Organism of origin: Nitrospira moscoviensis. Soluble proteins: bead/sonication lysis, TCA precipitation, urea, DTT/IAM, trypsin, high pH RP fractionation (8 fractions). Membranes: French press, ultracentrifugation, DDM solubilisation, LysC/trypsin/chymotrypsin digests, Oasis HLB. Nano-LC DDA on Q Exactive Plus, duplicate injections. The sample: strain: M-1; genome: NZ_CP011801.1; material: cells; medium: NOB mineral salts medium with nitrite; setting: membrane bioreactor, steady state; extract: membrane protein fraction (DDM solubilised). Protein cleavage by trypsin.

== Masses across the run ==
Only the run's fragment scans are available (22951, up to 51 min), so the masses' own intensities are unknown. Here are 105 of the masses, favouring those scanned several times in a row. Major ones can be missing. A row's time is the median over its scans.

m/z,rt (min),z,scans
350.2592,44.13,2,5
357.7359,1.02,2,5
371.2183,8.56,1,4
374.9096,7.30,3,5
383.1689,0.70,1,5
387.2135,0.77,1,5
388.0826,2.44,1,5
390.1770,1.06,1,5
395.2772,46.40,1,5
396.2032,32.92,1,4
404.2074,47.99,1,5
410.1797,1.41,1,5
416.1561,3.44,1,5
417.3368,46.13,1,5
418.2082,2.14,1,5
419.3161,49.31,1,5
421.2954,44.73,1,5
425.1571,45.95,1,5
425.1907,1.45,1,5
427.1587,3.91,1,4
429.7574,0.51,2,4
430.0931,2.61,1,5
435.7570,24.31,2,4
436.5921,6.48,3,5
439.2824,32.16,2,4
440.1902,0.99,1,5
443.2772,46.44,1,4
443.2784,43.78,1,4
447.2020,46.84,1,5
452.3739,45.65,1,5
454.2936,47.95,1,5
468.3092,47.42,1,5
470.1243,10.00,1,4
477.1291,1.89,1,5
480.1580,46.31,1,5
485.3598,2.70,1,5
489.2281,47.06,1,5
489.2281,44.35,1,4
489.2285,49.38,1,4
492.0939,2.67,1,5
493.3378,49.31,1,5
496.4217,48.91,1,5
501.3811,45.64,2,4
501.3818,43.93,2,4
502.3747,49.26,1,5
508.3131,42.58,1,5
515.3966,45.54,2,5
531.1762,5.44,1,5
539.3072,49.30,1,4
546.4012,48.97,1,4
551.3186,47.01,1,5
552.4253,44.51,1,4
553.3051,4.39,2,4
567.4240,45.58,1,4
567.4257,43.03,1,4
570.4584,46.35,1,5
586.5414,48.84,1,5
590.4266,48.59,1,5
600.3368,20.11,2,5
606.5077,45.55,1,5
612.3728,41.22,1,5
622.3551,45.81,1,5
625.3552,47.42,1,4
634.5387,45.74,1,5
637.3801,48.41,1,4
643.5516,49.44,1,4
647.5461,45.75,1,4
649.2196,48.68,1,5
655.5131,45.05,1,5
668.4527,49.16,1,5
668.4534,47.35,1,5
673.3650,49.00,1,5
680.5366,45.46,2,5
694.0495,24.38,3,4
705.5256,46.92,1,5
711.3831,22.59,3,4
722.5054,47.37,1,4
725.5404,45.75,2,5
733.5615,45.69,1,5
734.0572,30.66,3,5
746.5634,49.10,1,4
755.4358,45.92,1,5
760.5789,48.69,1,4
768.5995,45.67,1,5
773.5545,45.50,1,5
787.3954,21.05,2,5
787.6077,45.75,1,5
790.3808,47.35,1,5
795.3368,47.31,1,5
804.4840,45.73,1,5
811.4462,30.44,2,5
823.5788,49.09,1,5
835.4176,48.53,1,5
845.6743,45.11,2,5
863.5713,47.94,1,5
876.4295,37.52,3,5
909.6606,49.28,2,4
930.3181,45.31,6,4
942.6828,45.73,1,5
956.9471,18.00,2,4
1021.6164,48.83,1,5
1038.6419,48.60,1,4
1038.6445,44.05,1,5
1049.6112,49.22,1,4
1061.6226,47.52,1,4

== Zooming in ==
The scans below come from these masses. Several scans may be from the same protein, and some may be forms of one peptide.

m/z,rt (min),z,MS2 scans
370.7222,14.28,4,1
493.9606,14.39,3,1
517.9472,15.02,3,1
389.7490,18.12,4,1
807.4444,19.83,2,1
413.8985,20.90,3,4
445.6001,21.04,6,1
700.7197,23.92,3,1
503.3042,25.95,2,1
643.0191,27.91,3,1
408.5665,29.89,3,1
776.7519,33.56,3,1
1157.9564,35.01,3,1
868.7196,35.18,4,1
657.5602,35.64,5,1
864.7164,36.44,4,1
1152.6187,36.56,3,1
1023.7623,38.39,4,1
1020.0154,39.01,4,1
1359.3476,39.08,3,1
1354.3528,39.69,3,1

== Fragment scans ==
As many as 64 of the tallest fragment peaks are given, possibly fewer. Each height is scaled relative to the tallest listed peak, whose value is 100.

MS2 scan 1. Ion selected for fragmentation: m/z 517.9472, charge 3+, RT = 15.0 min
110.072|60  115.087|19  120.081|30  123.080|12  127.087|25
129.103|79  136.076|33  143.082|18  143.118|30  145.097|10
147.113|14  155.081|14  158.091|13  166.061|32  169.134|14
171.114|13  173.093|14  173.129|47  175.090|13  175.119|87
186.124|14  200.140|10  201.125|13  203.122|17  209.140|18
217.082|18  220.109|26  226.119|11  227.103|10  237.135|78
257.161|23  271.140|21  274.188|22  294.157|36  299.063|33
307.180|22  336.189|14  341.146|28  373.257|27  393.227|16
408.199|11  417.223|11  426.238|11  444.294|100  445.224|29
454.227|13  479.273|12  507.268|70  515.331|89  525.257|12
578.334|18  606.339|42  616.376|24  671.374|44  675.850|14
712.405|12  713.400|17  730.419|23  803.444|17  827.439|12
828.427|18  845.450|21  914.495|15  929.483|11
Peak annotations:
- 175.119: y_1 +R
- 274.188: y_2 +V
- 373.257: y_3 +V
- 444.294: y_4 +A
- 515.331: y_5 +A
- 616.376: y_6 +T
- 730.419: y_7 +N
- 845.450: y_8 +D
- 237.135: b_2 +VH
- 294.157: b_3 +G
- 393.227: b_4 +V
- 507.268: b_5 +N
- 606.339: b_6 +V
- 158.091: y_1-17
- 257.161: y_2-17
- 712.405: y_7-18
- 713.400: y_7-17
- 827.439: y_8-18
- 828.427: y_8-17
- 209.140: a_2
- 479.273: a_5
- 115.087: internal-AA-28
- 143.082: internal-AA
- 143.118: internal-AV-28
- 145.097: internal-TA-28
- 155.081: internal-TA-18
- 171.114: internal-AV
- 173.093: internal-TA
- 173.129: internal-VT-28
- 201.125: internal-VT
- 217.082: internal-TD
- 271.140: internal-GVN
- 408.199: internal-HGVN
- 110.072: immonium H
Peptide call: VHGVNVTDNTAAVVR (0.99)
Source protein: Methylenetetrahydrofolate reductase (metF, A0A0K2G846)

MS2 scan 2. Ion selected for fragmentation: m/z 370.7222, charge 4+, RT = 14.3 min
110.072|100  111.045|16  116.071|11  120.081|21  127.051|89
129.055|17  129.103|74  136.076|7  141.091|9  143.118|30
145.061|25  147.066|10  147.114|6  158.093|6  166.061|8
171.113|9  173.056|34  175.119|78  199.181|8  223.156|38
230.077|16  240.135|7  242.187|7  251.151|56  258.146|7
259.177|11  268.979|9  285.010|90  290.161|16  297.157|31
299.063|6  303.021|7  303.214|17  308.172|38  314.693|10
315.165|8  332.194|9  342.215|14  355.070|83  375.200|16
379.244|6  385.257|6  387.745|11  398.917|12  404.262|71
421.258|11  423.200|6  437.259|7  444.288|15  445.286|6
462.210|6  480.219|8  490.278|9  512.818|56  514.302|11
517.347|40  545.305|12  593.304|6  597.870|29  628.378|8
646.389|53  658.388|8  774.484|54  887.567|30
Peak annotations:
- 175.119: y_1 +R
- 303.214: y_2 +K
- 404.262: y_3 +T
- 517.347: y_4 +I
- 259.177: y_4^2
- 646.389: y_5 +E
- 774.484: y_6 +K
- 387.745: y_6^2
- 887.567: y_7 +L
- 444.288: y_7^2
- 512.818: y_8^2 +H
- 342.215: y_8^3
- 597.870: y_10^2 +GI
- 398.917: y_10^3
- 437.259: y_11^3 +D
- 171.113: b_2 +IG
- 593.304: b_6
- 297.157: b_6^2
- 158.093: y_1-17
- 628.378: y_5-18
- 314.693: y_5-18^2
- 143.118: a_2
- 258.146: a_3
- 145.061: internal-GD-28
- 173.056: internal-GD
- 223.156: internal-IH-28
- 230.077: internal-GDG
- 242.187: internal-LK
- 251.151: internal-IH
- 308.172: internal-GIH
- 379.244: internal-HLK
- 421.258: internal-GIHL
- 423.200: internal-DGIH
- 110.072: immonium H
Peptide call: IGDGIHLKEITKR (0.99)
Source protein: Large ribosomal subunit protein bL25 (rplY, A0A0K2G7Z5)

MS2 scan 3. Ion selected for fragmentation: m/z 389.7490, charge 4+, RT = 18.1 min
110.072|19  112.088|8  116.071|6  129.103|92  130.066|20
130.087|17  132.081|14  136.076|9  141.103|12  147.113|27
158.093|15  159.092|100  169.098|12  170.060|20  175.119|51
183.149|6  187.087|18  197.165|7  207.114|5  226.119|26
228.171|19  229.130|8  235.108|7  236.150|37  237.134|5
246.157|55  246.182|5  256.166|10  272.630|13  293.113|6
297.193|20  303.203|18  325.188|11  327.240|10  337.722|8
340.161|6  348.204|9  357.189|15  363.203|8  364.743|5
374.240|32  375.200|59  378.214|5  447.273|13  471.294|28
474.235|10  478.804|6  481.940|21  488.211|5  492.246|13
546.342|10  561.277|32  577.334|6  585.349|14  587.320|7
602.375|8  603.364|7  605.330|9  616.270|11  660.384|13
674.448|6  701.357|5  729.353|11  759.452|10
Peak annotations:
- 147.113: y_1 +K
- 246.182: y_2 +V
- 303.203: y_3 +G
- 374.240: y_4 +A
- 471.294: y_5 +P
- 236.150: y_5^2
- 228.171: b_2 +VK
- 327.240: b_3 +V
- 337.722: b_6^2 +PIH
- 129.103: y_1-18
- 130.087: y_1-17
- 226.119: internal-PAG
- 256.166: internal-VVG
- 325.188: internal-GVPA
- 348.204: internal-PIH
- 447.273: internal-VPIH
- 546.342: internal-PIHVV
- 603.364: internal-PIHVVG
- 110.072: immonium H
Peptide call: VKVPIHVVGGVPAGVK (0.99)
Source protein: Large ribosomal subunit protein bL25 (rplY, A0A0K2G7Z5)
Probably mixed in: KAYELWEAR, charge 3, m/z 389.21; its peaks: y_1 175.119, y_2 246.157, b_3 363.203, y_3 375.200, b_4 492.246, y_4 561.277, b_5 605.330

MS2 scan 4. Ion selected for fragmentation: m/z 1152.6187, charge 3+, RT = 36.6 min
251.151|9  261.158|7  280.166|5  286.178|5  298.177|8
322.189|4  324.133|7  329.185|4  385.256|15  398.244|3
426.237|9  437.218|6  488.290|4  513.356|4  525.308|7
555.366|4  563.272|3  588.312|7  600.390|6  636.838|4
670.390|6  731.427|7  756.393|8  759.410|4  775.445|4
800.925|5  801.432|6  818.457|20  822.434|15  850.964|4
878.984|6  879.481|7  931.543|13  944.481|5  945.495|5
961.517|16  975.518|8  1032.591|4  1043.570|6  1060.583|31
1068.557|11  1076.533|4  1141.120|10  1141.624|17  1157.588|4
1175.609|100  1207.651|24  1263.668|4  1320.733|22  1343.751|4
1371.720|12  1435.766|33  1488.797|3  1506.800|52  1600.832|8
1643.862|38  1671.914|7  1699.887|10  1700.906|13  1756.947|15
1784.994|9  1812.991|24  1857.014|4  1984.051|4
Peak annotations:
- 385.256: y_3 +PIR
- 513.356: y_4 +K
- 600.390: y_5 +S
- 731.427: y_6 +M
- 818.457: y_7 +S
- 931.543: y_8 +I
- 1207.651: y_10 +FE
- 1320.733: y_11 +L
- 1435.766: y_12 +D
- 1506.800: y_13 +A
- 1643.862: y_14 +H
- 822.434: y_14^2
- 1756.947: y_15 +L
- 878.984: y_15^2
- 1984.051: y_18 +GAV
- 1141.120: y_21^2 +PVT
- 286.178: b_3 +TAL
- 555.366: b_5 +LR
- 670.390: b_6 +D
- 961.517: b_8 +YQ
- 1060.583: b_9 +V
- 1175.609: b_10 +D
- 588.312: b_10^2
- 636.838: b_11^2 +P
- 1371.720: b_12 +V
- 1600.832: b_15 +TGA
- 800.925: b_15^2
- 1699.887: b_16 +V
- 1812.991: b_17 +L
- 975.518: b_18^2 +H
- 1068.557: b_20^2 +AD
- 801.432: y_7-17
- 1488.797: y_13-18
- 944.481: b_8-17
- 1043.570: b_9-17
- 1157.588: b_10-18
- 756.393: b_14-18^2
- 1032.591: a_9
- 1671.914: a_16
- 1784.994: a_17
- 251.151: internal-LH
- 261.158: internal-LF
- 280.166: internal-PVT-18
- 298.177: internal-PVT
- 322.189: internal-LHA
- 324.133: internal-HAD
- 329.185: internal-VTGA
- 426.237: internal-PVTGA
- 437.218: internal-LHAD
- 525.308: internal-PVTGAV
- 879.481: y_15^2 isotope
- 1141.624: y_21^2 isotope
Peptide call: TALLRDYQVDPVTGAVLHADLFEISMSKPIR (0.99)
Source protein: Large ribosomal subunit protein bL25 (rplY, A0A0K2G7Z5)

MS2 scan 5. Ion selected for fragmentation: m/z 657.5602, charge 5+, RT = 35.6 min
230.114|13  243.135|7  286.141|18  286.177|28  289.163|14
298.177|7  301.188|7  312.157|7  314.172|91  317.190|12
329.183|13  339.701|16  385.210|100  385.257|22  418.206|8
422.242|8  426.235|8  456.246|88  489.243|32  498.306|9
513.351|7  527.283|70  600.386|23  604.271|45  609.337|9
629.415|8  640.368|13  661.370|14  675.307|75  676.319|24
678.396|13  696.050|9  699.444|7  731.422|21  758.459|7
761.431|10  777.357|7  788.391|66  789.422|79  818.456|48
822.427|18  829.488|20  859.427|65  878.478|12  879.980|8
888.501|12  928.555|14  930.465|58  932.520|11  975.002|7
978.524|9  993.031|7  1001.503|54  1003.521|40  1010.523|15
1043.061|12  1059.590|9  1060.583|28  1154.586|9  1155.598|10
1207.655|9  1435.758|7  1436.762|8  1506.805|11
Against scan 4, the neutral mass is about 172.07 Da lighter. Recurring here: that scan's y_4, y_5, y_6, y_7, y_10, y_12, y_13 and y_14^2. Shifted by that mass: that scan's b_9 to 888.501 (b_7 here), b_10 to 1003.521 (b_8 here).
Peak annotations:
- 385.257: y_3 +PIR
- 513.351: y_4 +K
- 600.386: y_5 +S
- 731.422: y_6 +M
- 818.456: y_7 +S
- 1060.583: y_9 +EI
- 1207.655: y_10 +F
- 1435.758: y_12 +DL
- 1506.805: y_13 +A
- 822.427: y_14^2 +H
- 1043.061: y_19^2
- 498.306: b_4
- 661.370: b_5 +Y
- 789.422: b_6 +Q
- 888.501: b_7 +V
- 1003.521: b_8 +D
- 761.431: a_6
- 230.114: internal-TGA
- 298.177: internal-PVT
- 312.157: internal-VDP
- 329.183: internal-VTGA
- 426.235: internal-PVTGA
- 1436.762: y_12 isotope
Peptide call: LLRDYQVDPVTGAVLHADLFEISMSKPIR (0.99)
Source protein: Large ribosomal subunit protein bL25 (rplY, A0A0K2G7Z5)

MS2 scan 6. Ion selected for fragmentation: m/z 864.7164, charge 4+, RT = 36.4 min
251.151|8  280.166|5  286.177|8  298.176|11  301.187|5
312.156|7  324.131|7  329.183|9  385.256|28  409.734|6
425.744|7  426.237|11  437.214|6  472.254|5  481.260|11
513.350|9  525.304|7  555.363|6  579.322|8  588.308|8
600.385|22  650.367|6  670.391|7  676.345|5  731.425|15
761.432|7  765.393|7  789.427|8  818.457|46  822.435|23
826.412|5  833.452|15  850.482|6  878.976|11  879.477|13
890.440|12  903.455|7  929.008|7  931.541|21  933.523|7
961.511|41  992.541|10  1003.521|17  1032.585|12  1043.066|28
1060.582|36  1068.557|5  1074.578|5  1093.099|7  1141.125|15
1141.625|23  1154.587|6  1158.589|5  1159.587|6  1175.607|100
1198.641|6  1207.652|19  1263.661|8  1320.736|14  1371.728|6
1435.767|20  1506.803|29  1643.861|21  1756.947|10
Same neutral mass as scan 4, in a different charge state and at about the same time. Shared peaks include scan 4's y_11, y_12, y_13, y_14, y_14^2, y_15, y_15^2 and y_21^2.
Peak annotations:
- 385.256: y_3 +PIR
- 513.350: y_4 +K
- 600.385: y_5 +S
- 731.425: y_6 +M
- 818.457: y_7 +S
- 409.734: y_7^2
- 931.541: y_8 +I
- 1207.652: y_10 +FE
- 1320.736: y_11 +L
- 1435.767: y_12 +D
- 1506.803: y_13 +A
- 1643.861: y_14 +H
- 822.435: y_14^2
- 1756.947: y_15 +L
- 878.976: y_15^2
- 992.541: y_18^2 +GAV
- 1043.066: y_19^2 +T
- 1141.125: y_21^2 +PV
- 286.177: b_3 +TAL
- 555.363: b_5 +LR
- 670.391: b_6 +D
- 833.452: b_7 +Y
- 961.511: b_8 +Q
- 481.260: b_8^2
- 1060.582: b_9 +V
- 1175.607: b_10 +D
- 588.308: b_10^2
- 1371.728: b_12 +PV
- 1068.557: b_20^2
- 1198.641: b_22^2 +LF
- 472.254: b_8-18^2
- 1158.589: b_10-17
- 933.523: a_8
- 1032.585: a_9
- 251.151: internal-LH
- 280.166: internal-PVT-18
- 298.176: internal-PVT
- 312.156: internal-VDP
- 324.131: internal-HAD
- 329.183: internal-VTGA
- 426.237: internal-PVTGA
- 437.214: internal-LHAD
- 525.304: internal-PVTGAV
- 879.477: y_15^2 isotope
- 1141.625: y_21^2 isotope
- 1159.587: b_10-17 isotope
Peptide call: TALLRDYQVDPVTGAVLHADLFEISMSKPIR (0.99)
Source protein: Large ribosomal subunit protein bL25 (rplY, A0A0K2G7Z5)

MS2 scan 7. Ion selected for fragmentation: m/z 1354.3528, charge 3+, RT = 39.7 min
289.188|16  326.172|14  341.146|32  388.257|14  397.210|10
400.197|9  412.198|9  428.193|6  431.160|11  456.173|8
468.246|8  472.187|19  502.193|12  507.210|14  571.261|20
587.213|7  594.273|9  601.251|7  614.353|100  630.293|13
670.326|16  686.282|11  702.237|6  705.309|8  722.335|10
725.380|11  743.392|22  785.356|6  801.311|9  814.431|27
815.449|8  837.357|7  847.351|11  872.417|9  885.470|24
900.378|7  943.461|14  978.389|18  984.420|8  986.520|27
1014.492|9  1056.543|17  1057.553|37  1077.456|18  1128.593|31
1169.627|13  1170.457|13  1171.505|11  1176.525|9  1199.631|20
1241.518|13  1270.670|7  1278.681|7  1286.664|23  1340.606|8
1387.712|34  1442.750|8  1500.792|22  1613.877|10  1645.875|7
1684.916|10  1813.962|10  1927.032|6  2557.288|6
Peak annotations:
- 289.188: y_3 +AAK
- 388.257: y_4 +V
- 614.353: y_6 +PE
- 743.392: y_7 +E
- 814.431: y_8 +A
- 885.470: y_9 +A
- 986.520: y_10 +T
- 1057.553: y_11 +A
- 1128.593: y_12 +A
- 1199.631: y_13 +A
- 1286.664: y_14 +S
- 1387.712: y_15 +T
- 1500.792: y_16 +L
- 1613.877: y_17 +L
- 1684.916: y_18 +A
- 1813.962: y_19 +E
- 1927.032: y_20 +L
- 1278.681: y_26^2
- 1442.750: y_30^2
- 507.210: b_4
- 847.351: b_7 +PDQ
- 978.389: b_8 +M
- 1077.456: b_9 +V
- 1176.525: b_10 +V
- 725.380: y_7-18
- 326.172: internal-PEV
- 341.146: internal-PDQ
- 397.210: internal-PEVA
- 431.160: internal-PMSD
- 456.173: internal-DPDQ
- 468.246: internal-PEVAA
- 472.187: internal-PDQM
- 630.293: internal-PMSDAK
- 670.326: internal-PDQMVV
Peptide call: YLDDPDQMVVSVAAPMSDAKLEALLTSAAATAAEPEVAAK via the M+1 peak (0.99)
Source protein: Large ribosomal subunit protein bL25 (rplY, A0A0K2G7Z5)

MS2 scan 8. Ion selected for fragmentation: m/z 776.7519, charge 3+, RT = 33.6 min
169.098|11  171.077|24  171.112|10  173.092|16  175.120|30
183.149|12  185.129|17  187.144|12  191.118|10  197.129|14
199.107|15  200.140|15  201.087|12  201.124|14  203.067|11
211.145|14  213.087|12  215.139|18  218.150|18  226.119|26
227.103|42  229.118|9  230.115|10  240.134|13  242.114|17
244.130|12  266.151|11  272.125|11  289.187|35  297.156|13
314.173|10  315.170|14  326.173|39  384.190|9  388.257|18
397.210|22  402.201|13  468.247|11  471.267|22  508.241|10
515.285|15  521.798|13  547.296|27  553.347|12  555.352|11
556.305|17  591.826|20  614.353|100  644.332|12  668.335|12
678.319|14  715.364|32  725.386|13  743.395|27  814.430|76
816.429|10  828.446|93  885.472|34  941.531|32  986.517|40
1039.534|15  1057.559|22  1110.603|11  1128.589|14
Peak annotations:
- 218.150: y_2 +AK
- 289.187: y_3 +A
- 388.257: y_4 +V
- 614.353: y_6 +PE
- 743.395: y_7 +E
- 814.430: y_8 +A
- 885.472: y_9 +A
- 986.517: y_10 +T
- 1057.559: y_11 +A
- 1128.589: y_12 +A
- 203.067: b_2 +SD
- 402.201: b_4 +AK
- 515.285: b_5 +L
- 644.332: b_6 +E
- 715.364: b_7 +A
- 828.446: b_8 +L
- 941.531: b_9 +L
- 471.267: b_9^2
- 521.798: b_10^2 +T
- 200.140: y_2-18
- 201.124: y_2-17
- 725.386: y_7-18
- 1039.534: y_11-18
- 384.190: b_4-18
- 556.305: b_11-18^2
- 591.826: b_12-18^2
- 171.112: internal-VA
- 173.092: internal-AT
- 185.129: internal-AL
- 187.144: internal-LT-28
- 197.129: internal-LT-18
- 199.107: internal-EP-28
- 201.087: internal-EA
- 215.139: internal-LT
- 226.119: internal-AAT-18
- 227.103: internal-EP
- 229.118: internal-EV
- 230.115: internal-SAA
- 244.130: internal-AAT
- 272.125: internal-AAE
- 314.173: internal-LEA
- 315.170: internal-DAK
- 326.173: internal-PEV
- 397.210: internal-PEVA
- 468.247: internal-PEVAA
Peptide call: SDAKLEALLTSAAATAAEPEVAAK (0.99)
Source protein: Large ribosomal subunit protein bL25 (rplY, A0A0K2G7Z5)

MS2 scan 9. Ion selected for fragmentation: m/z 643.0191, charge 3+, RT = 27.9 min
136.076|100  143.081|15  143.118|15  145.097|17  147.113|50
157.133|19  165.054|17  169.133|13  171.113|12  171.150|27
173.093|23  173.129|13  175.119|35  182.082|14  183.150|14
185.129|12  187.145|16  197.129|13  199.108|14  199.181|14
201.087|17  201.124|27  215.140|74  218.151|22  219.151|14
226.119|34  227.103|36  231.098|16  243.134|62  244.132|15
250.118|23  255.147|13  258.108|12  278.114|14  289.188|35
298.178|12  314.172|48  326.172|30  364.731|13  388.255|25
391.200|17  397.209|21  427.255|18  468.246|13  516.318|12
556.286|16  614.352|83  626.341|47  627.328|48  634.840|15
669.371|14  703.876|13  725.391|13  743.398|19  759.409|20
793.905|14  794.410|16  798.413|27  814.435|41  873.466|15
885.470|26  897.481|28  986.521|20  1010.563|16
Compared with scan 8, this peptide measures about 401.20 Da lighter. Shared peaks include scan 8's y_2, y_3, y_4, y_6, y_7, y_8, y_9 and y_10. Shifted by that mass: scan 8's b_6 to 243.134 (b_2 here), b_7 to 314.172 (b_3 here), b_8 to 427.255 (b_4 here).
Peak annotations:
- 147.113: y_1 +K
- 218.151: y_2 +A
- 289.188: y_3 +A
- 145.097: y_3^2
- 388.255: y_4 +V
- 614.352: y_6 +PE
- 743.398: y_7 +E
- 814.435: y_8 +A
- 885.470: y_9 +A
- 986.521: y_10 +T
- 243.134: b_2 +LE
- 314.172: b_3 +A
- 427.255: b_4 +L
- 201.124: y_2-17
- 725.391: y_7-18
- 556.286: y_12-17^2
- 215.140: a_2
- 226.119: internal-AAT-18
- 244.132: internal-AAT
- 326.172: internal-PEV
- 397.209: internal-PEVA
- 468.246: internal-PEVAA
Peptide call: LEALLTSAAATAAEPEVAAK (0.99)
Source protein: Large ribosomal subunit protein bL25 (rplY, A0A0K2G7Z5)

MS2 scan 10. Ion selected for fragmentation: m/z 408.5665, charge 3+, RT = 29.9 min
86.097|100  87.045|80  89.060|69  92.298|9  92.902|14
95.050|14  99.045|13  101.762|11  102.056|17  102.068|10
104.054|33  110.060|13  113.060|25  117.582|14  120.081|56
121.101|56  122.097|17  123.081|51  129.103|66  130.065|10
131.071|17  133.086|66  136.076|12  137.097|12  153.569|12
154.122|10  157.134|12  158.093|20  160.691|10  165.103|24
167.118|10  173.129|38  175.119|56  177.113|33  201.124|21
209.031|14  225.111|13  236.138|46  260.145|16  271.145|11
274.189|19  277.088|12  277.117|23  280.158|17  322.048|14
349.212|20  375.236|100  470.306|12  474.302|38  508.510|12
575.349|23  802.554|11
Peak annotations:
- 175.119: y_1 +R
- 274.189: y_2 +V
- 375.236: y_3 +T
- 474.302: y_4 +V
- 575.349: y_5 +T
- 260.145: b_2 +MK
- 158.093: y_1-17
- 86.097: immonium L/I
- 102.056: immonium E
- 104.054: immonium M
- 120.081: immonium F
Peptide call: MKFELTVTVR (0.99)
Source protein: Large ribosomal subunit protein bL25 (rplY, A0A0K2G7Z5)

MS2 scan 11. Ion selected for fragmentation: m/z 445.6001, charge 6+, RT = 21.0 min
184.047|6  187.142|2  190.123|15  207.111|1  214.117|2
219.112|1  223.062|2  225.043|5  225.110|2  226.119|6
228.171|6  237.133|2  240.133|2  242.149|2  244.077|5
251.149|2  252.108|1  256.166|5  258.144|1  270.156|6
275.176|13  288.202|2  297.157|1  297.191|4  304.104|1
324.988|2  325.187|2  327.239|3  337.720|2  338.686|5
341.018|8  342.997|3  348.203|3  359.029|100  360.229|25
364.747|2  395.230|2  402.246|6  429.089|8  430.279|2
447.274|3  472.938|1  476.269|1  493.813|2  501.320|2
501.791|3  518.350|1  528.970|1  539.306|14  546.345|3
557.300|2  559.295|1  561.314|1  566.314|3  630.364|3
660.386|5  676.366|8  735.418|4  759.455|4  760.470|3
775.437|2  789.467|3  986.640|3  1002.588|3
Against scan 3, this peptide measures about 1112.59 Da heavier. The peaks in common include scan 3's b_2, b_3 and b_6^2.
Peak annotations:
- 288.202: y_2 +LR
- 402.246: y_3 +N
- 539.306: y_4 +H
- 270.156: y_4^2
- 676.366: y_5 +H
- 338.686: y_5^2
- 395.230: y_6^2 +L
- 501.791: y_9^2 +GGV
- 566.314: y_10^2 +E
- 630.364: y_11^2 +K
- 429.089: y_25^6
- 228.171: b_2 +VK
- 327.239: b_3 +V
- 337.720: b_6^2 +PIH
- 493.813: b_10^2
- 557.300: y_10-18^2
- 760.470: b_16-18^2
- 214.117: internal-VGG
- 226.119: internal-PAG
- 256.166: internal-VVG
- 325.187: internal-GVPA
- 348.203: internal-PIH
- 447.274: internal-VPIH
- 546.345: internal-PIHVV
Peptide call: VKVPIHVVGGVPAGVKEGGVLHHNLR (0.90)
Source protein: Large ribosomal subunit protein bL25 (rplY, A0A0K2G7Z5)

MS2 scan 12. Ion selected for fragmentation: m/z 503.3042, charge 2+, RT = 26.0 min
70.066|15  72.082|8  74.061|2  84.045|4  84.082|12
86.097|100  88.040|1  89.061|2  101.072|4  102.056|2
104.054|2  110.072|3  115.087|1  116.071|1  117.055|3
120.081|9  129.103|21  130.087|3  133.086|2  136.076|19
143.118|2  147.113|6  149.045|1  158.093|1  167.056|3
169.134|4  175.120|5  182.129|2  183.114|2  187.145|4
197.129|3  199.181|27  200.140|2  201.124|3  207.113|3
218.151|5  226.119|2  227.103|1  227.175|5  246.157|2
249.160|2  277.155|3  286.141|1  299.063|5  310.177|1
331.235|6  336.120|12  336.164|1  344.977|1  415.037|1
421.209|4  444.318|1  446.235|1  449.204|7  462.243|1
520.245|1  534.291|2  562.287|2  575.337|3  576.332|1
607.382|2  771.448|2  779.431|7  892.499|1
Peak annotations:
- 147.113: y_1 +K
- 218.151: y_2 +A
- 331.235: y_3 +I
- 444.318: y_4 +L
- 607.382: y_5 +Y
- 779.431: y_7 +GD
- 227.175: b_2 +LL
- 562.287: b_5 +GDY
- 129.103: y_1-18
- 130.087: y_1-17
- 200.140: y_2-18
- 201.124: y_2-17
- 199.181: a_2
- 534.291: a_5
- 249.160: internal-YL-28
- 277.155: internal-YL
- 286.141: internal-LGD
- 336.120: internal-GDY
- 449.204: internal-LGDY
- 84.082: immonium K-17
- 86.097: immonium L/I
- 88.040: immonium D
- 136.076: immonium Y
Peptide call: LLGDYLIAK (0.99)
Source protein: SGNH hydrolase-type esterase domain-containing protein (NITMOv2_0347, A0A0K2G773)

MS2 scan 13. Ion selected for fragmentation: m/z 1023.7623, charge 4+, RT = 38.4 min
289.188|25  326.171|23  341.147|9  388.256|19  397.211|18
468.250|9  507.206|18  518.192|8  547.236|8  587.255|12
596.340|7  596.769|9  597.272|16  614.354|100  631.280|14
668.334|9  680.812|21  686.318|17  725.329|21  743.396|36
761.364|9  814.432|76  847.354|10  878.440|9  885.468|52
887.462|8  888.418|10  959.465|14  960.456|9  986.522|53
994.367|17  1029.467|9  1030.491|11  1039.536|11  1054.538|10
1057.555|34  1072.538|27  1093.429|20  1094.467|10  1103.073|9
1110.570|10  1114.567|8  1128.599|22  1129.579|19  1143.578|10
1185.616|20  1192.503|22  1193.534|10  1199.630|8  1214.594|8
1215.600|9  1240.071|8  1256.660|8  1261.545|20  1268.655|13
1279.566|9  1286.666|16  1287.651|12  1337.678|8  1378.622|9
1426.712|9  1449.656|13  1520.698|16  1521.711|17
Against scan 8, the neutral mass is about 1763.79 Da heavier. Recurring here: that scan's y_4, y_6, y_7, y_8, y_9, y_10, y_11 and y_12.
Peak annotations:
- 289.188: y_3 +AAK
- 388.256: y_4 +V
- 614.354: y_6 +PE
- 743.396: y_7 +E
- 814.432: y_8 +A
- 885.468: y_9 +A
- 986.522: y_10 +T
- 1057.555: y_11 +A
- 1128.599: y_12 +A
- 1199.630: y_13 +A
- 1286.666: y_14 +S
- 507.206: b_4
- 847.354: b_7 +PDQ
- 994.367: b_8 +M[Oxidation]
- 1192.503: b_10 +VV
- 1279.566: b_11 +S
- 1378.622: b_12 +V
- 1449.656: b_13 +A
- 1520.698: b_14 +A
- 1240.071: b_23^2
- 596.340: y_6-18
- 1039.536: y_11-18
- 1110.570: y_12-18
- 1268.655: y_14-18
- 1261.545: b_11-18
- 326.171: internal-PEV
- 341.147: internal-PDQ
- 397.211: internal-PEVA
- 468.250: internal-PEVAA
- 518.192: internal-PM[Oxidation]SDA
- 587.255: internal-PDQM[Oxidation]V
- 686.318: internal-PDQM[Oxidation]VV
- 1521.711: b_14 isotope
Peptide call: YLDDPDQM[Oxidation]VVSVAAPM[Oxidation]SDAKLEALLTSAAATAAEPEVAAK (0.99)
Source protein: Large ribosomal subunit protein bL25 (rplY, A0A0K2G7Z5)

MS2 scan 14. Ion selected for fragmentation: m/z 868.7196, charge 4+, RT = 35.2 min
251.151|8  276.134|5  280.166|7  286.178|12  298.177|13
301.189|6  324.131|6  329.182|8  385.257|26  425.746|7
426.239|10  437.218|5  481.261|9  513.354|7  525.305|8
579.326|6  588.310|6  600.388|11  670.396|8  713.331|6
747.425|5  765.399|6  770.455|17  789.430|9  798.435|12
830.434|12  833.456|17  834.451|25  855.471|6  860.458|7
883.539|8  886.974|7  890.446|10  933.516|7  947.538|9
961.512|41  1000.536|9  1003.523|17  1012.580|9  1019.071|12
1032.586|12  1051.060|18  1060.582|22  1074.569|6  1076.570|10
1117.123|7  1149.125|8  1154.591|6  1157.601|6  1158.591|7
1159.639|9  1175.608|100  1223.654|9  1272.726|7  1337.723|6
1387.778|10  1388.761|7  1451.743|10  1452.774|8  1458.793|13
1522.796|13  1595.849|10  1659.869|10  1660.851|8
Relative to scan 6, this peptide measures about 16.01 Da heavier. The peaks in common include that scan's b_8, b_8^2, b_9, b_10, b_10^2, y_3, y_4 and y_5. Shifted by that mass: scan 6's y_6 to 747.425, y_7 to 834.451, y_8 to 947.538, y_10 to 1223.654, y_13 to 1522.796.
Peak annotations:
- 385.257: y_3 +PIR
- 513.354: y_4 +K
- 600.388: y_5 +S
- 747.425: y_6 +M[Oxidation]
- 834.451: y_7 +S
- 947.538: y_8 +I
- 1076.570: y_9 +E
- 1223.654: y_10 +F
- 1451.743: y_12 +DL
- 1522.796: y_13 +A
- 1659.869: y_14 +H
- 830.434: y_14^2
- 886.974: y_15^2 +L
- 1000.536: y_18^2 +GAV
- 1051.060: y_19^2 +T
- 1149.125: y_21^2 +PV
- 286.178: b_3 +TAL
- 670.396: b_6 +LRD
- 833.456: b_7 +Y
- 961.512: b_8 +Q
- 481.261: b_8^2
- 1060.582: b_9 +V
- 1175.608: b_10 +D
- 588.310: b_10^2
- 765.399: b_14^2
- 770.455: y_7-64
- 883.539: y_8-64
- 1012.580: y_9-64
- 1458.793: y_13-64
- 798.435: y_14-64^2
- 1019.071: y_19-64^2
- 1117.123: y_21-64^2
- 1157.601: b_10-18
- 1158.591: b_10-17
- 933.516: a_8
- 1032.586: a_9
- 251.151: internal-LH
- 280.166: internal-PVT-18
- 298.177: internal-PVT
- 324.131: internal-HAD
- 329.182: internal-VTGA
- 426.239: internal-PVTGA
- 437.218: internal-LHAD
- 525.305: internal-PVTGAV
Peptide call: TALLRDYQVDPVTGAVLHADLFEISM[Oxidation]SKPIR (0.99)
Source protein: Large ribosomal subunit protein bL25 (rplY, A0A0K2G7Z5)

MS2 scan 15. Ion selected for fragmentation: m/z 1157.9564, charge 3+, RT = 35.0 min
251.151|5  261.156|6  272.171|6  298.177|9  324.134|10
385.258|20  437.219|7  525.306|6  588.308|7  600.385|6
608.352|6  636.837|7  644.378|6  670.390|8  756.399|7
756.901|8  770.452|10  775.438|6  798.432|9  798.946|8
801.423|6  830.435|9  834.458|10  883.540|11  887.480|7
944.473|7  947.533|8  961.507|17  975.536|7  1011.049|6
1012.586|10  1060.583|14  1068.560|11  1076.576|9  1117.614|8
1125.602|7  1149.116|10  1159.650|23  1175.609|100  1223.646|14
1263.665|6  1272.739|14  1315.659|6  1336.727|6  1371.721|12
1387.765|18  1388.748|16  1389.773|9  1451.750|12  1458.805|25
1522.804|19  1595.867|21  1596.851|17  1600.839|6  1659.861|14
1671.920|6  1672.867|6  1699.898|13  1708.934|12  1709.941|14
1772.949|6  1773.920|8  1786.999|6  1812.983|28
Same neutral mass as scan 14, at another charge and at about the same time. Recurring here: scan 14's y_8, y_9, y_10, y_12, y_13, y_14, y_14^2 and y_21^2.
Peak annotations:
- 385.258: y_3 +PIR
- 600.385: y_5 +SK
- 834.458: y_7 +SM[Oxidation]
- 947.533: y_8 +I
- 1076.576: y_9 +E
- 1223.646: y_10 +F
- 1336.727: y_11 +L
- 1451.750: y_12 +D
- 1522.804: y_13 +A
- 1659.861: y_14 +H
- 830.435: y_14^2
- 1772.949: y_15 +L
- 1149.116: y_21^2
- 670.390: b_6
- 961.507: b_8 +YQ
- 1060.583: b_9 +V
- 1175.609: b_10 +D
- 588.308: b_10^2
- 636.837: b_11^2 +P
- 1371.721: b_12 +V
- 1600.839: b_15 +TGA
- 1699.898: b_16 +V
- 1812.983: b_17 +L
- 975.536: b_18^2 +H
- 1011.049: b_19^2 +A
- 1068.560: b_20^2 +D
- 770.452: y_7-64
- 883.540: y_8-64
- 1012.586: y_9-64
- 1159.650: y_10-64
- 1272.739: y_11-64
- 1387.765: y_12-64
- 1458.805: y_13-64
- 1595.867: y_14-64
- 798.432: y_14-64^2
- 1708.934: y_15-64
- 944.473: b_8-17
- 756.399: b_14-18^2
- 756.901: b_14-17^2
- 1671.920: a_16
- 251.151: internal-LH
- 298.177: internal-PVT
- 324.134: internal-HAD
- 437.219: internal-LHAD
- 525.306: internal-PVTGAV
- 1709.941: y_15-64 isotope
Peptide call: TALLRDYQVDPVTGAVLHADLFEISM[Oxidation]SKPIR (0.99)
Source protein: Large ribosomal subunit protein bL25 (rplY, A0A0K2G7Z5)

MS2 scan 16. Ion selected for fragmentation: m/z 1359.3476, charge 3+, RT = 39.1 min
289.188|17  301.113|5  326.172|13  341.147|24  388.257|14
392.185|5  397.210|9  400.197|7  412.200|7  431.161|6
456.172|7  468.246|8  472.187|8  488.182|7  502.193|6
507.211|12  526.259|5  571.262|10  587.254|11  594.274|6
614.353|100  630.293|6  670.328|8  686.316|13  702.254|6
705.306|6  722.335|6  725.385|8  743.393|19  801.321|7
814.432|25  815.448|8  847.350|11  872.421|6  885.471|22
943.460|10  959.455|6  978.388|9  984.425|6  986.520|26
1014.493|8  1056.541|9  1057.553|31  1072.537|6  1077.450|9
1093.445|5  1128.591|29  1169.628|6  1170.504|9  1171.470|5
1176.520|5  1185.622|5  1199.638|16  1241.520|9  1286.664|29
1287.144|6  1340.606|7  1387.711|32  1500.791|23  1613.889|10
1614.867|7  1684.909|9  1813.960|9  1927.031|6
Compared with scan 13, this peptide measures about 16.00 Da lighter. Recurring here: that scan's y_7, y_8, y_9, y_10, y_11, y_12, y_13 and y_14. Moved by the same mass: that scan's b_8 to 978.388, b_10 to 1176.520.
Peak annotations:
- 289.188: y_3 +AAK
- 388.257: y_4 +V
- 614.353: y_6 +PE
- 743.393: y_7 +E
- 814.432: y_8 +A
- 885.471: y_9 +A
- 986.520: y_10 +T
- 1057.553: y_11 +A
- 1128.591: y_12 +A
- 1199.638: y_13 +A
- 1286.664: y_14 +S
- 1387.711: y_15 +T
- 1500.791: y_16 +L
- 1613.889: y_17 +L
- 1684.909: y_18 +A
- 1813.960: y_19 +E
- 1927.031: y_20 +L
- 392.185: b_3 +YLD
- 507.211: b_4 +D
- 847.350: b_7 +PDQ
- 978.388: b_8 +M
- 1077.450: b_9 +V
- 1176.520: b_10 +V
- 725.385: y_7-18
- 326.172: internal-PEV
- 341.147: internal-PDQ
- 397.210: internal-PEVA
- 456.172: internal-DPDQ
- 468.246: internal-PEVAA
- 472.187: internal-PDQM
- 670.328: internal-PDQMVV
Peptide call: YLDDPDQMVVSVAAPM[Oxidation]SDAKLEALLTSAAATAAEPEVAAK (0.98)
Source protein: Large ribosomal subunit protein bL25 (rplY, A0A0K2G7Z5)

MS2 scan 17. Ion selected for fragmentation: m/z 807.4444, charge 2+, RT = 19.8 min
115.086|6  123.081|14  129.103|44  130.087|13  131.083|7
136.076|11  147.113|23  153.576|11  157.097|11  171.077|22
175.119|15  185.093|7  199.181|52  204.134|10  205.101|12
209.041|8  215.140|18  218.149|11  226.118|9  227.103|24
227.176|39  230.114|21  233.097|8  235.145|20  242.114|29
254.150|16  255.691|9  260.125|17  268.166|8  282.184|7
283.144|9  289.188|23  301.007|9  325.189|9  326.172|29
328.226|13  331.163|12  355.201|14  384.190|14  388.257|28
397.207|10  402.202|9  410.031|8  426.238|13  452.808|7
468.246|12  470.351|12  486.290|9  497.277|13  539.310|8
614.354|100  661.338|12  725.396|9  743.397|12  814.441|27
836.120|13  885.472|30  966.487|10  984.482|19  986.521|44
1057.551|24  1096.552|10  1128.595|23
Relative to scan 9, the neutral mass is about 313.16 Da lighter. Recurring here: that scan's y_2, y_3, y_4, y_6, y_7, y_8, y_9 and y_10.
Peak annotations:
- 147.113: y_1 +K
- 218.149: y_2 +A
- 289.188: y_3 +A
- 388.257: y_4 +V
- 614.354: y_6 +PE
- 743.397: y_7 +E
- 814.441: y_8 +A
- 885.472: y_9 +A
- 986.521: y_10 +T
- 1057.551: y_11 +A
- 1128.595: y_12 +A
- 227.176: b_2 +LL
- 328.226: b_3 +T
- 486.290: b_5 +SA
- 129.103: y_1-18
- 130.087: y_1-17
- 199.181: a_2
- 215.140: internal-LT
- 227.103: internal-EP
- 230.114: internal-SAA
- 242.114: internal-TSA-18
- 260.125: internal-TSA
- 326.172: internal-PEV
- 331.163: internal-TSAA
- 397.207: internal-PEVA
- 468.246: internal-PEVAA
Peptide call: LLTSAAATAAEPEVAAK (0.99)
Source protein: Large ribosomal subunit protein bL25 (rplY, A0A0K2G7Z5)

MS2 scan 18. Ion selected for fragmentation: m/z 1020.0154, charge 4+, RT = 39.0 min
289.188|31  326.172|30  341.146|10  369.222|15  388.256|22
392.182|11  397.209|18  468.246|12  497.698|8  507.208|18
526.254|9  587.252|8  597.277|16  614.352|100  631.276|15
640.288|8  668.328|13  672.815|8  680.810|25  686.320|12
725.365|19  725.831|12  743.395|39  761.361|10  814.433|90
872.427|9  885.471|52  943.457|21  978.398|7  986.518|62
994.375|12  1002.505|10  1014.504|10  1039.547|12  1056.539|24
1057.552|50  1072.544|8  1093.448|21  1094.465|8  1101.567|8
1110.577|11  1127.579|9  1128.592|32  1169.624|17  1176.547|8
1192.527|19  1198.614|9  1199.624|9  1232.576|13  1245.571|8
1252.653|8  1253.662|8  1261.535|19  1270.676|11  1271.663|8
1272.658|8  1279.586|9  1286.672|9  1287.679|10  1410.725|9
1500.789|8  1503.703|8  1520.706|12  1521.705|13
Peak annotations:
- 289.188: y_3 +AAK
- 388.256: y_4 +V
- 614.352: y_6 +PE
- 743.395: y_7 +E
- 814.433: y_8 +A
- 885.471: y_9 +A
- 986.518: y_10 +T
- 1057.552: y_11 +A
- 1128.592: y_12 +A
- 1199.624: y_13 +A
- 1286.672: y_14 +S
- 1500.789: y_16 +LT
- 392.182: b_3 +YLD
- 507.208: b_4 +D
- 994.375: b_8
- 1093.448: b_9 +V
- 1192.527: b_10 +V
- 1520.706: b_14
- 1039.547: y_11-18
- 1110.577: y_12-18
- 1261.535: b_11-18
- 326.172: internal-PEV
- 341.146: internal-PDQ
- 397.209: internal-PEVA
- 468.246: internal-PEVAA
- 587.252: internal-PDQM[Oxidation]V
- 686.320: internal-PDQM[Oxidation]VV
- 1287.679: y_14 isotope
- 1521.705: b_14 isotope
Peptide call: YLDDPDQM[Oxidation]VVSVAAPMSDAKLEALLTSAAATAAEPEVAAK via the M+1 peak (0.90)
Source protein: Large ribosomal subunit protein bL25 (rplY, A0A0K2G7Z5)

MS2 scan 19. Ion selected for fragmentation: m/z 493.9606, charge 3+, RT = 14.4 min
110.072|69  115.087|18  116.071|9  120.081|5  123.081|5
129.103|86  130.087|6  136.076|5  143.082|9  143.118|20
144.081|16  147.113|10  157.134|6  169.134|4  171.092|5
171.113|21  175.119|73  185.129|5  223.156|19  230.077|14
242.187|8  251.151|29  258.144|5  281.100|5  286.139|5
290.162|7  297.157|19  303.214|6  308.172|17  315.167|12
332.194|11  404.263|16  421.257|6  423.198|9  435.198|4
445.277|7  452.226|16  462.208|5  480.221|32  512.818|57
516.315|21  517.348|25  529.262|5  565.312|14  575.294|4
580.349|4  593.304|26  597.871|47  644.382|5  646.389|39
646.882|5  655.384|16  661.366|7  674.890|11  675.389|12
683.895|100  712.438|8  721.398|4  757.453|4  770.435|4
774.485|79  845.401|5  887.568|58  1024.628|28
Same neutral mass as scan 2, in a different charge state and at about the same time. Recurring here: that scan's y_2, y_3, y_4, y_5, y_6, y_7, y_8^2 and y_10^2.
Peak annotations:
- 175.119: y_1 +R
- 303.214: y_2 +K
- 404.263: y_3 +T
- 517.348: y_4 +I
- 646.389: y_5 +E
- 774.485: y_6 +K
- 887.568: y_7 +L
- 1024.628: y_8 +H
- 512.818: y_8^2
- 597.871: y_10^2 +GI
- 655.384: y_11^2 +D
- 683.895: y_12^2 +G
- 171.113: b_2 +IG
- 286.139: b_3 +D
- 593.304: b_6 +GIH
- 297.157: b_6^2
- 757.453: y_6-17
- 674.890: y_12-18^2
- 575.294: b_6-18
- 644.382: b_12-18^2
- 143.118: a_2
- 258.144: a_3
- 565.312: a_6
- 223.156: internal-IH-28
- 230.077: internal-GDG
- 242.187: internal-LK
- 251.151: internal-IH
- 308.172: internal-GIH
- 421.257: internal-GIHL
- 423.198: internal-DGIH
- 110.072: immonium H
- 675.389: y_12-18^2 isotope
Peptide call: IGDGIHLKEITKR (0.99)
Source protein: Large ribosomal subunit protein bL25 (rplY, A0A0K2G7Z5)

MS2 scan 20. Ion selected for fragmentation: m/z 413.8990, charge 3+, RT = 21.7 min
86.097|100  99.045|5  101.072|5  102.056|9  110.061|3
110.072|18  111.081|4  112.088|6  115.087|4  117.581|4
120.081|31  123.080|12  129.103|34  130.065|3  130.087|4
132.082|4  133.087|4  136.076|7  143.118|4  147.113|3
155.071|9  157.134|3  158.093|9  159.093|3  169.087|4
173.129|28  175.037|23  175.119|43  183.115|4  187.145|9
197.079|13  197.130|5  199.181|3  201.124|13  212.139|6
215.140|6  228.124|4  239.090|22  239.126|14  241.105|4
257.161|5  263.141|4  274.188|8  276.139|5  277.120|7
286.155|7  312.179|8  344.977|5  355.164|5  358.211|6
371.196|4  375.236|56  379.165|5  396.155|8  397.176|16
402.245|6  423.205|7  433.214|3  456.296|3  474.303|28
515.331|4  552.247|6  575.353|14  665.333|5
Compared with scan 10, the neutral mass is about 16.00 Da heavier. Recurring here: that scan's y_1, y_2, y_3, y_4 and y_5. Shifted by that mass: that scan's b_2 to 276.139.
Peak annotations:
- 175.119: y_1 +R
- 274.188: y_2 +V
- 375.236: y_3 +T
- 474.303: y_4 +V
- 575.353: y_5 +T
- 276.139: b_2 +M[Oxidation]K
- 423.205: b_3 +F
- 552.247: b_4 +E
- 665.333: b_5 +L
- 158.093: y_1-17
- 257.161: y_2-17
- 358.211: y_3-17
- 456.296: y_4-18
- 212.139: b_2-64
- 173.129: internal-TV-28
- 183.115: internal-TV-18
- 187.145: internal-LT-28
- 197.130: internal-LT-18
- 201.124: internal-TV
- 215.140: internal-LT
- 277.120: internal-FE
- 86.097: immonium L/I
- 102.056: immonium E
- 112.088: immonium R-17
- 120.081: immonium F
Peptide call: M[Oxidation]KFELTVTVR (0.99)
Source protein: Large ribosomal subunit protein bL25 (rplY, A0A0K2G7Z5)

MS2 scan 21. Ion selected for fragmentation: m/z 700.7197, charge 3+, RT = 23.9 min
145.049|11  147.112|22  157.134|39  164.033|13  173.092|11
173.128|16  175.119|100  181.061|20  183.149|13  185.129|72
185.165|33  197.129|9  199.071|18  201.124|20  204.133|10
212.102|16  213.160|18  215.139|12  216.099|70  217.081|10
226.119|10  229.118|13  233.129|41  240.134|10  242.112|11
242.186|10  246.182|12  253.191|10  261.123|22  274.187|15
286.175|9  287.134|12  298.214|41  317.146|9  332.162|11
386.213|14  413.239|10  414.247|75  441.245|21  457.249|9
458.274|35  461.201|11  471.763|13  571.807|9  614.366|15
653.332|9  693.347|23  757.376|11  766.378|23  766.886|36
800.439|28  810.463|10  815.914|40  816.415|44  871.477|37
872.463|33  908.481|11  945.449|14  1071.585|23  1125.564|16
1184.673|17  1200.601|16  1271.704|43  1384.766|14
Peak annotations:
- 175.119: y_1 +R
- 386.213: y_3 +PN
- 457.249: y_4 +A
- 800.439: y_8
- 871.477: y_9 +A
- 1071.585: y_11 +TV
- 1184.673: y_12 +L
- 1271.704: y_13 +S
- 1384.766: y_14 +I
- 216.099: b_2 +SQ
- 287.134: b_3 +A
- 199.071: b_2-17
- 286.175: internal-TAL
- 298.214: internal-ALI
- 317.146: internal-AGST
Peptide call: SQAGSTALISLTVAGAKSAPNR (0.99)
Source protein: Large ribosomal subunit protein bL25 (rplY, A0A0K2G7Z5)

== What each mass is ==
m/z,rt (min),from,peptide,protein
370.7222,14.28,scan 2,IGDGIHLKEITKR,rplY
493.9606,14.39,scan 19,IGDGIHLKEITKR,rplY
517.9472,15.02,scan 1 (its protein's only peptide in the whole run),VHGVNVTDNTAAVVR,metF (rests on one peptide)
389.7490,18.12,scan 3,VKVPIHVVGGVPAGVK,rplY
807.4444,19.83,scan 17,LLTSAAATAAEPEVAAK,rplY
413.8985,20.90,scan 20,M[Oxidation]KFELTVTVR,rplY
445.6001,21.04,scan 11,VKVPIHVVGGVPAGVKEGGVLHHNLR,rplY
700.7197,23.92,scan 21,SQAGSTALISLTVAGAKSAPNR,rplY
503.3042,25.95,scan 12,LLGDYLIAK,SGNH hydrolase-type esterase domain-containing protein (A0A0K2G773)
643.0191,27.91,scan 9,LEALLTSAAATAAEPEVAAK,rplY
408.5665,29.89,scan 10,MKFELTVTVR,rplY
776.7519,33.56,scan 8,SDAKLEALLTSAAATAAEPEVAAK,rplY
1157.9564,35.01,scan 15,TALLRDYQVDPVTGAVLHADLFEISM[Oxidation]SKPIR,rplY
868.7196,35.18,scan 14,TALLRDYQVDPVTGAVLHADLFEISM[Oxidation]SKPIR,rplY
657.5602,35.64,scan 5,LLRDYQVDPVTGAVLHADLFEISMSKPIR,rplY
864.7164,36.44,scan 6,TALLRDYQVDPVTGAVLHADLFEISMSKPIR,rplY
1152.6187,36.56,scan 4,TALLRDYQVDPVTGAVLHADLFEISMSKPIR,rplY
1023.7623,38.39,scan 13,YLDDPDQM[Oxidation]VVSVAAPM[Oxidation]SDAKLEALLTSAAATAAEPEVAAK,rplY
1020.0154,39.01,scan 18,YLDDPDQM[Oxidation]VVSVAAPMSDAKLEALLTSAAATAAEPEVAAK via the M+1 peak,rplY
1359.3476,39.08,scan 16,YLDDPDQMVVSVAAPM[Oxidation]SDAKLEALLTSAAATAAEPEVAAK,rplY
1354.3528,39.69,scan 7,YLDDPDQMVVSVAAPMSDAKLEALLTSAAATAAEPEVAAK via the M+1 peak,rplY

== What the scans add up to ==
- Scans 2, 3, 4, 5, 6, 7, 8, 9, 10, 11, 13, 14, 15, 16, 17, 18, 19, 20 and 21: 11 peptides of Large ribosomal subunit protein bL25 (rplY, A0A0K2G7Z5). These scans cover residues 1-10, 53-131, 155-167 and 172-211 of its 260 residues.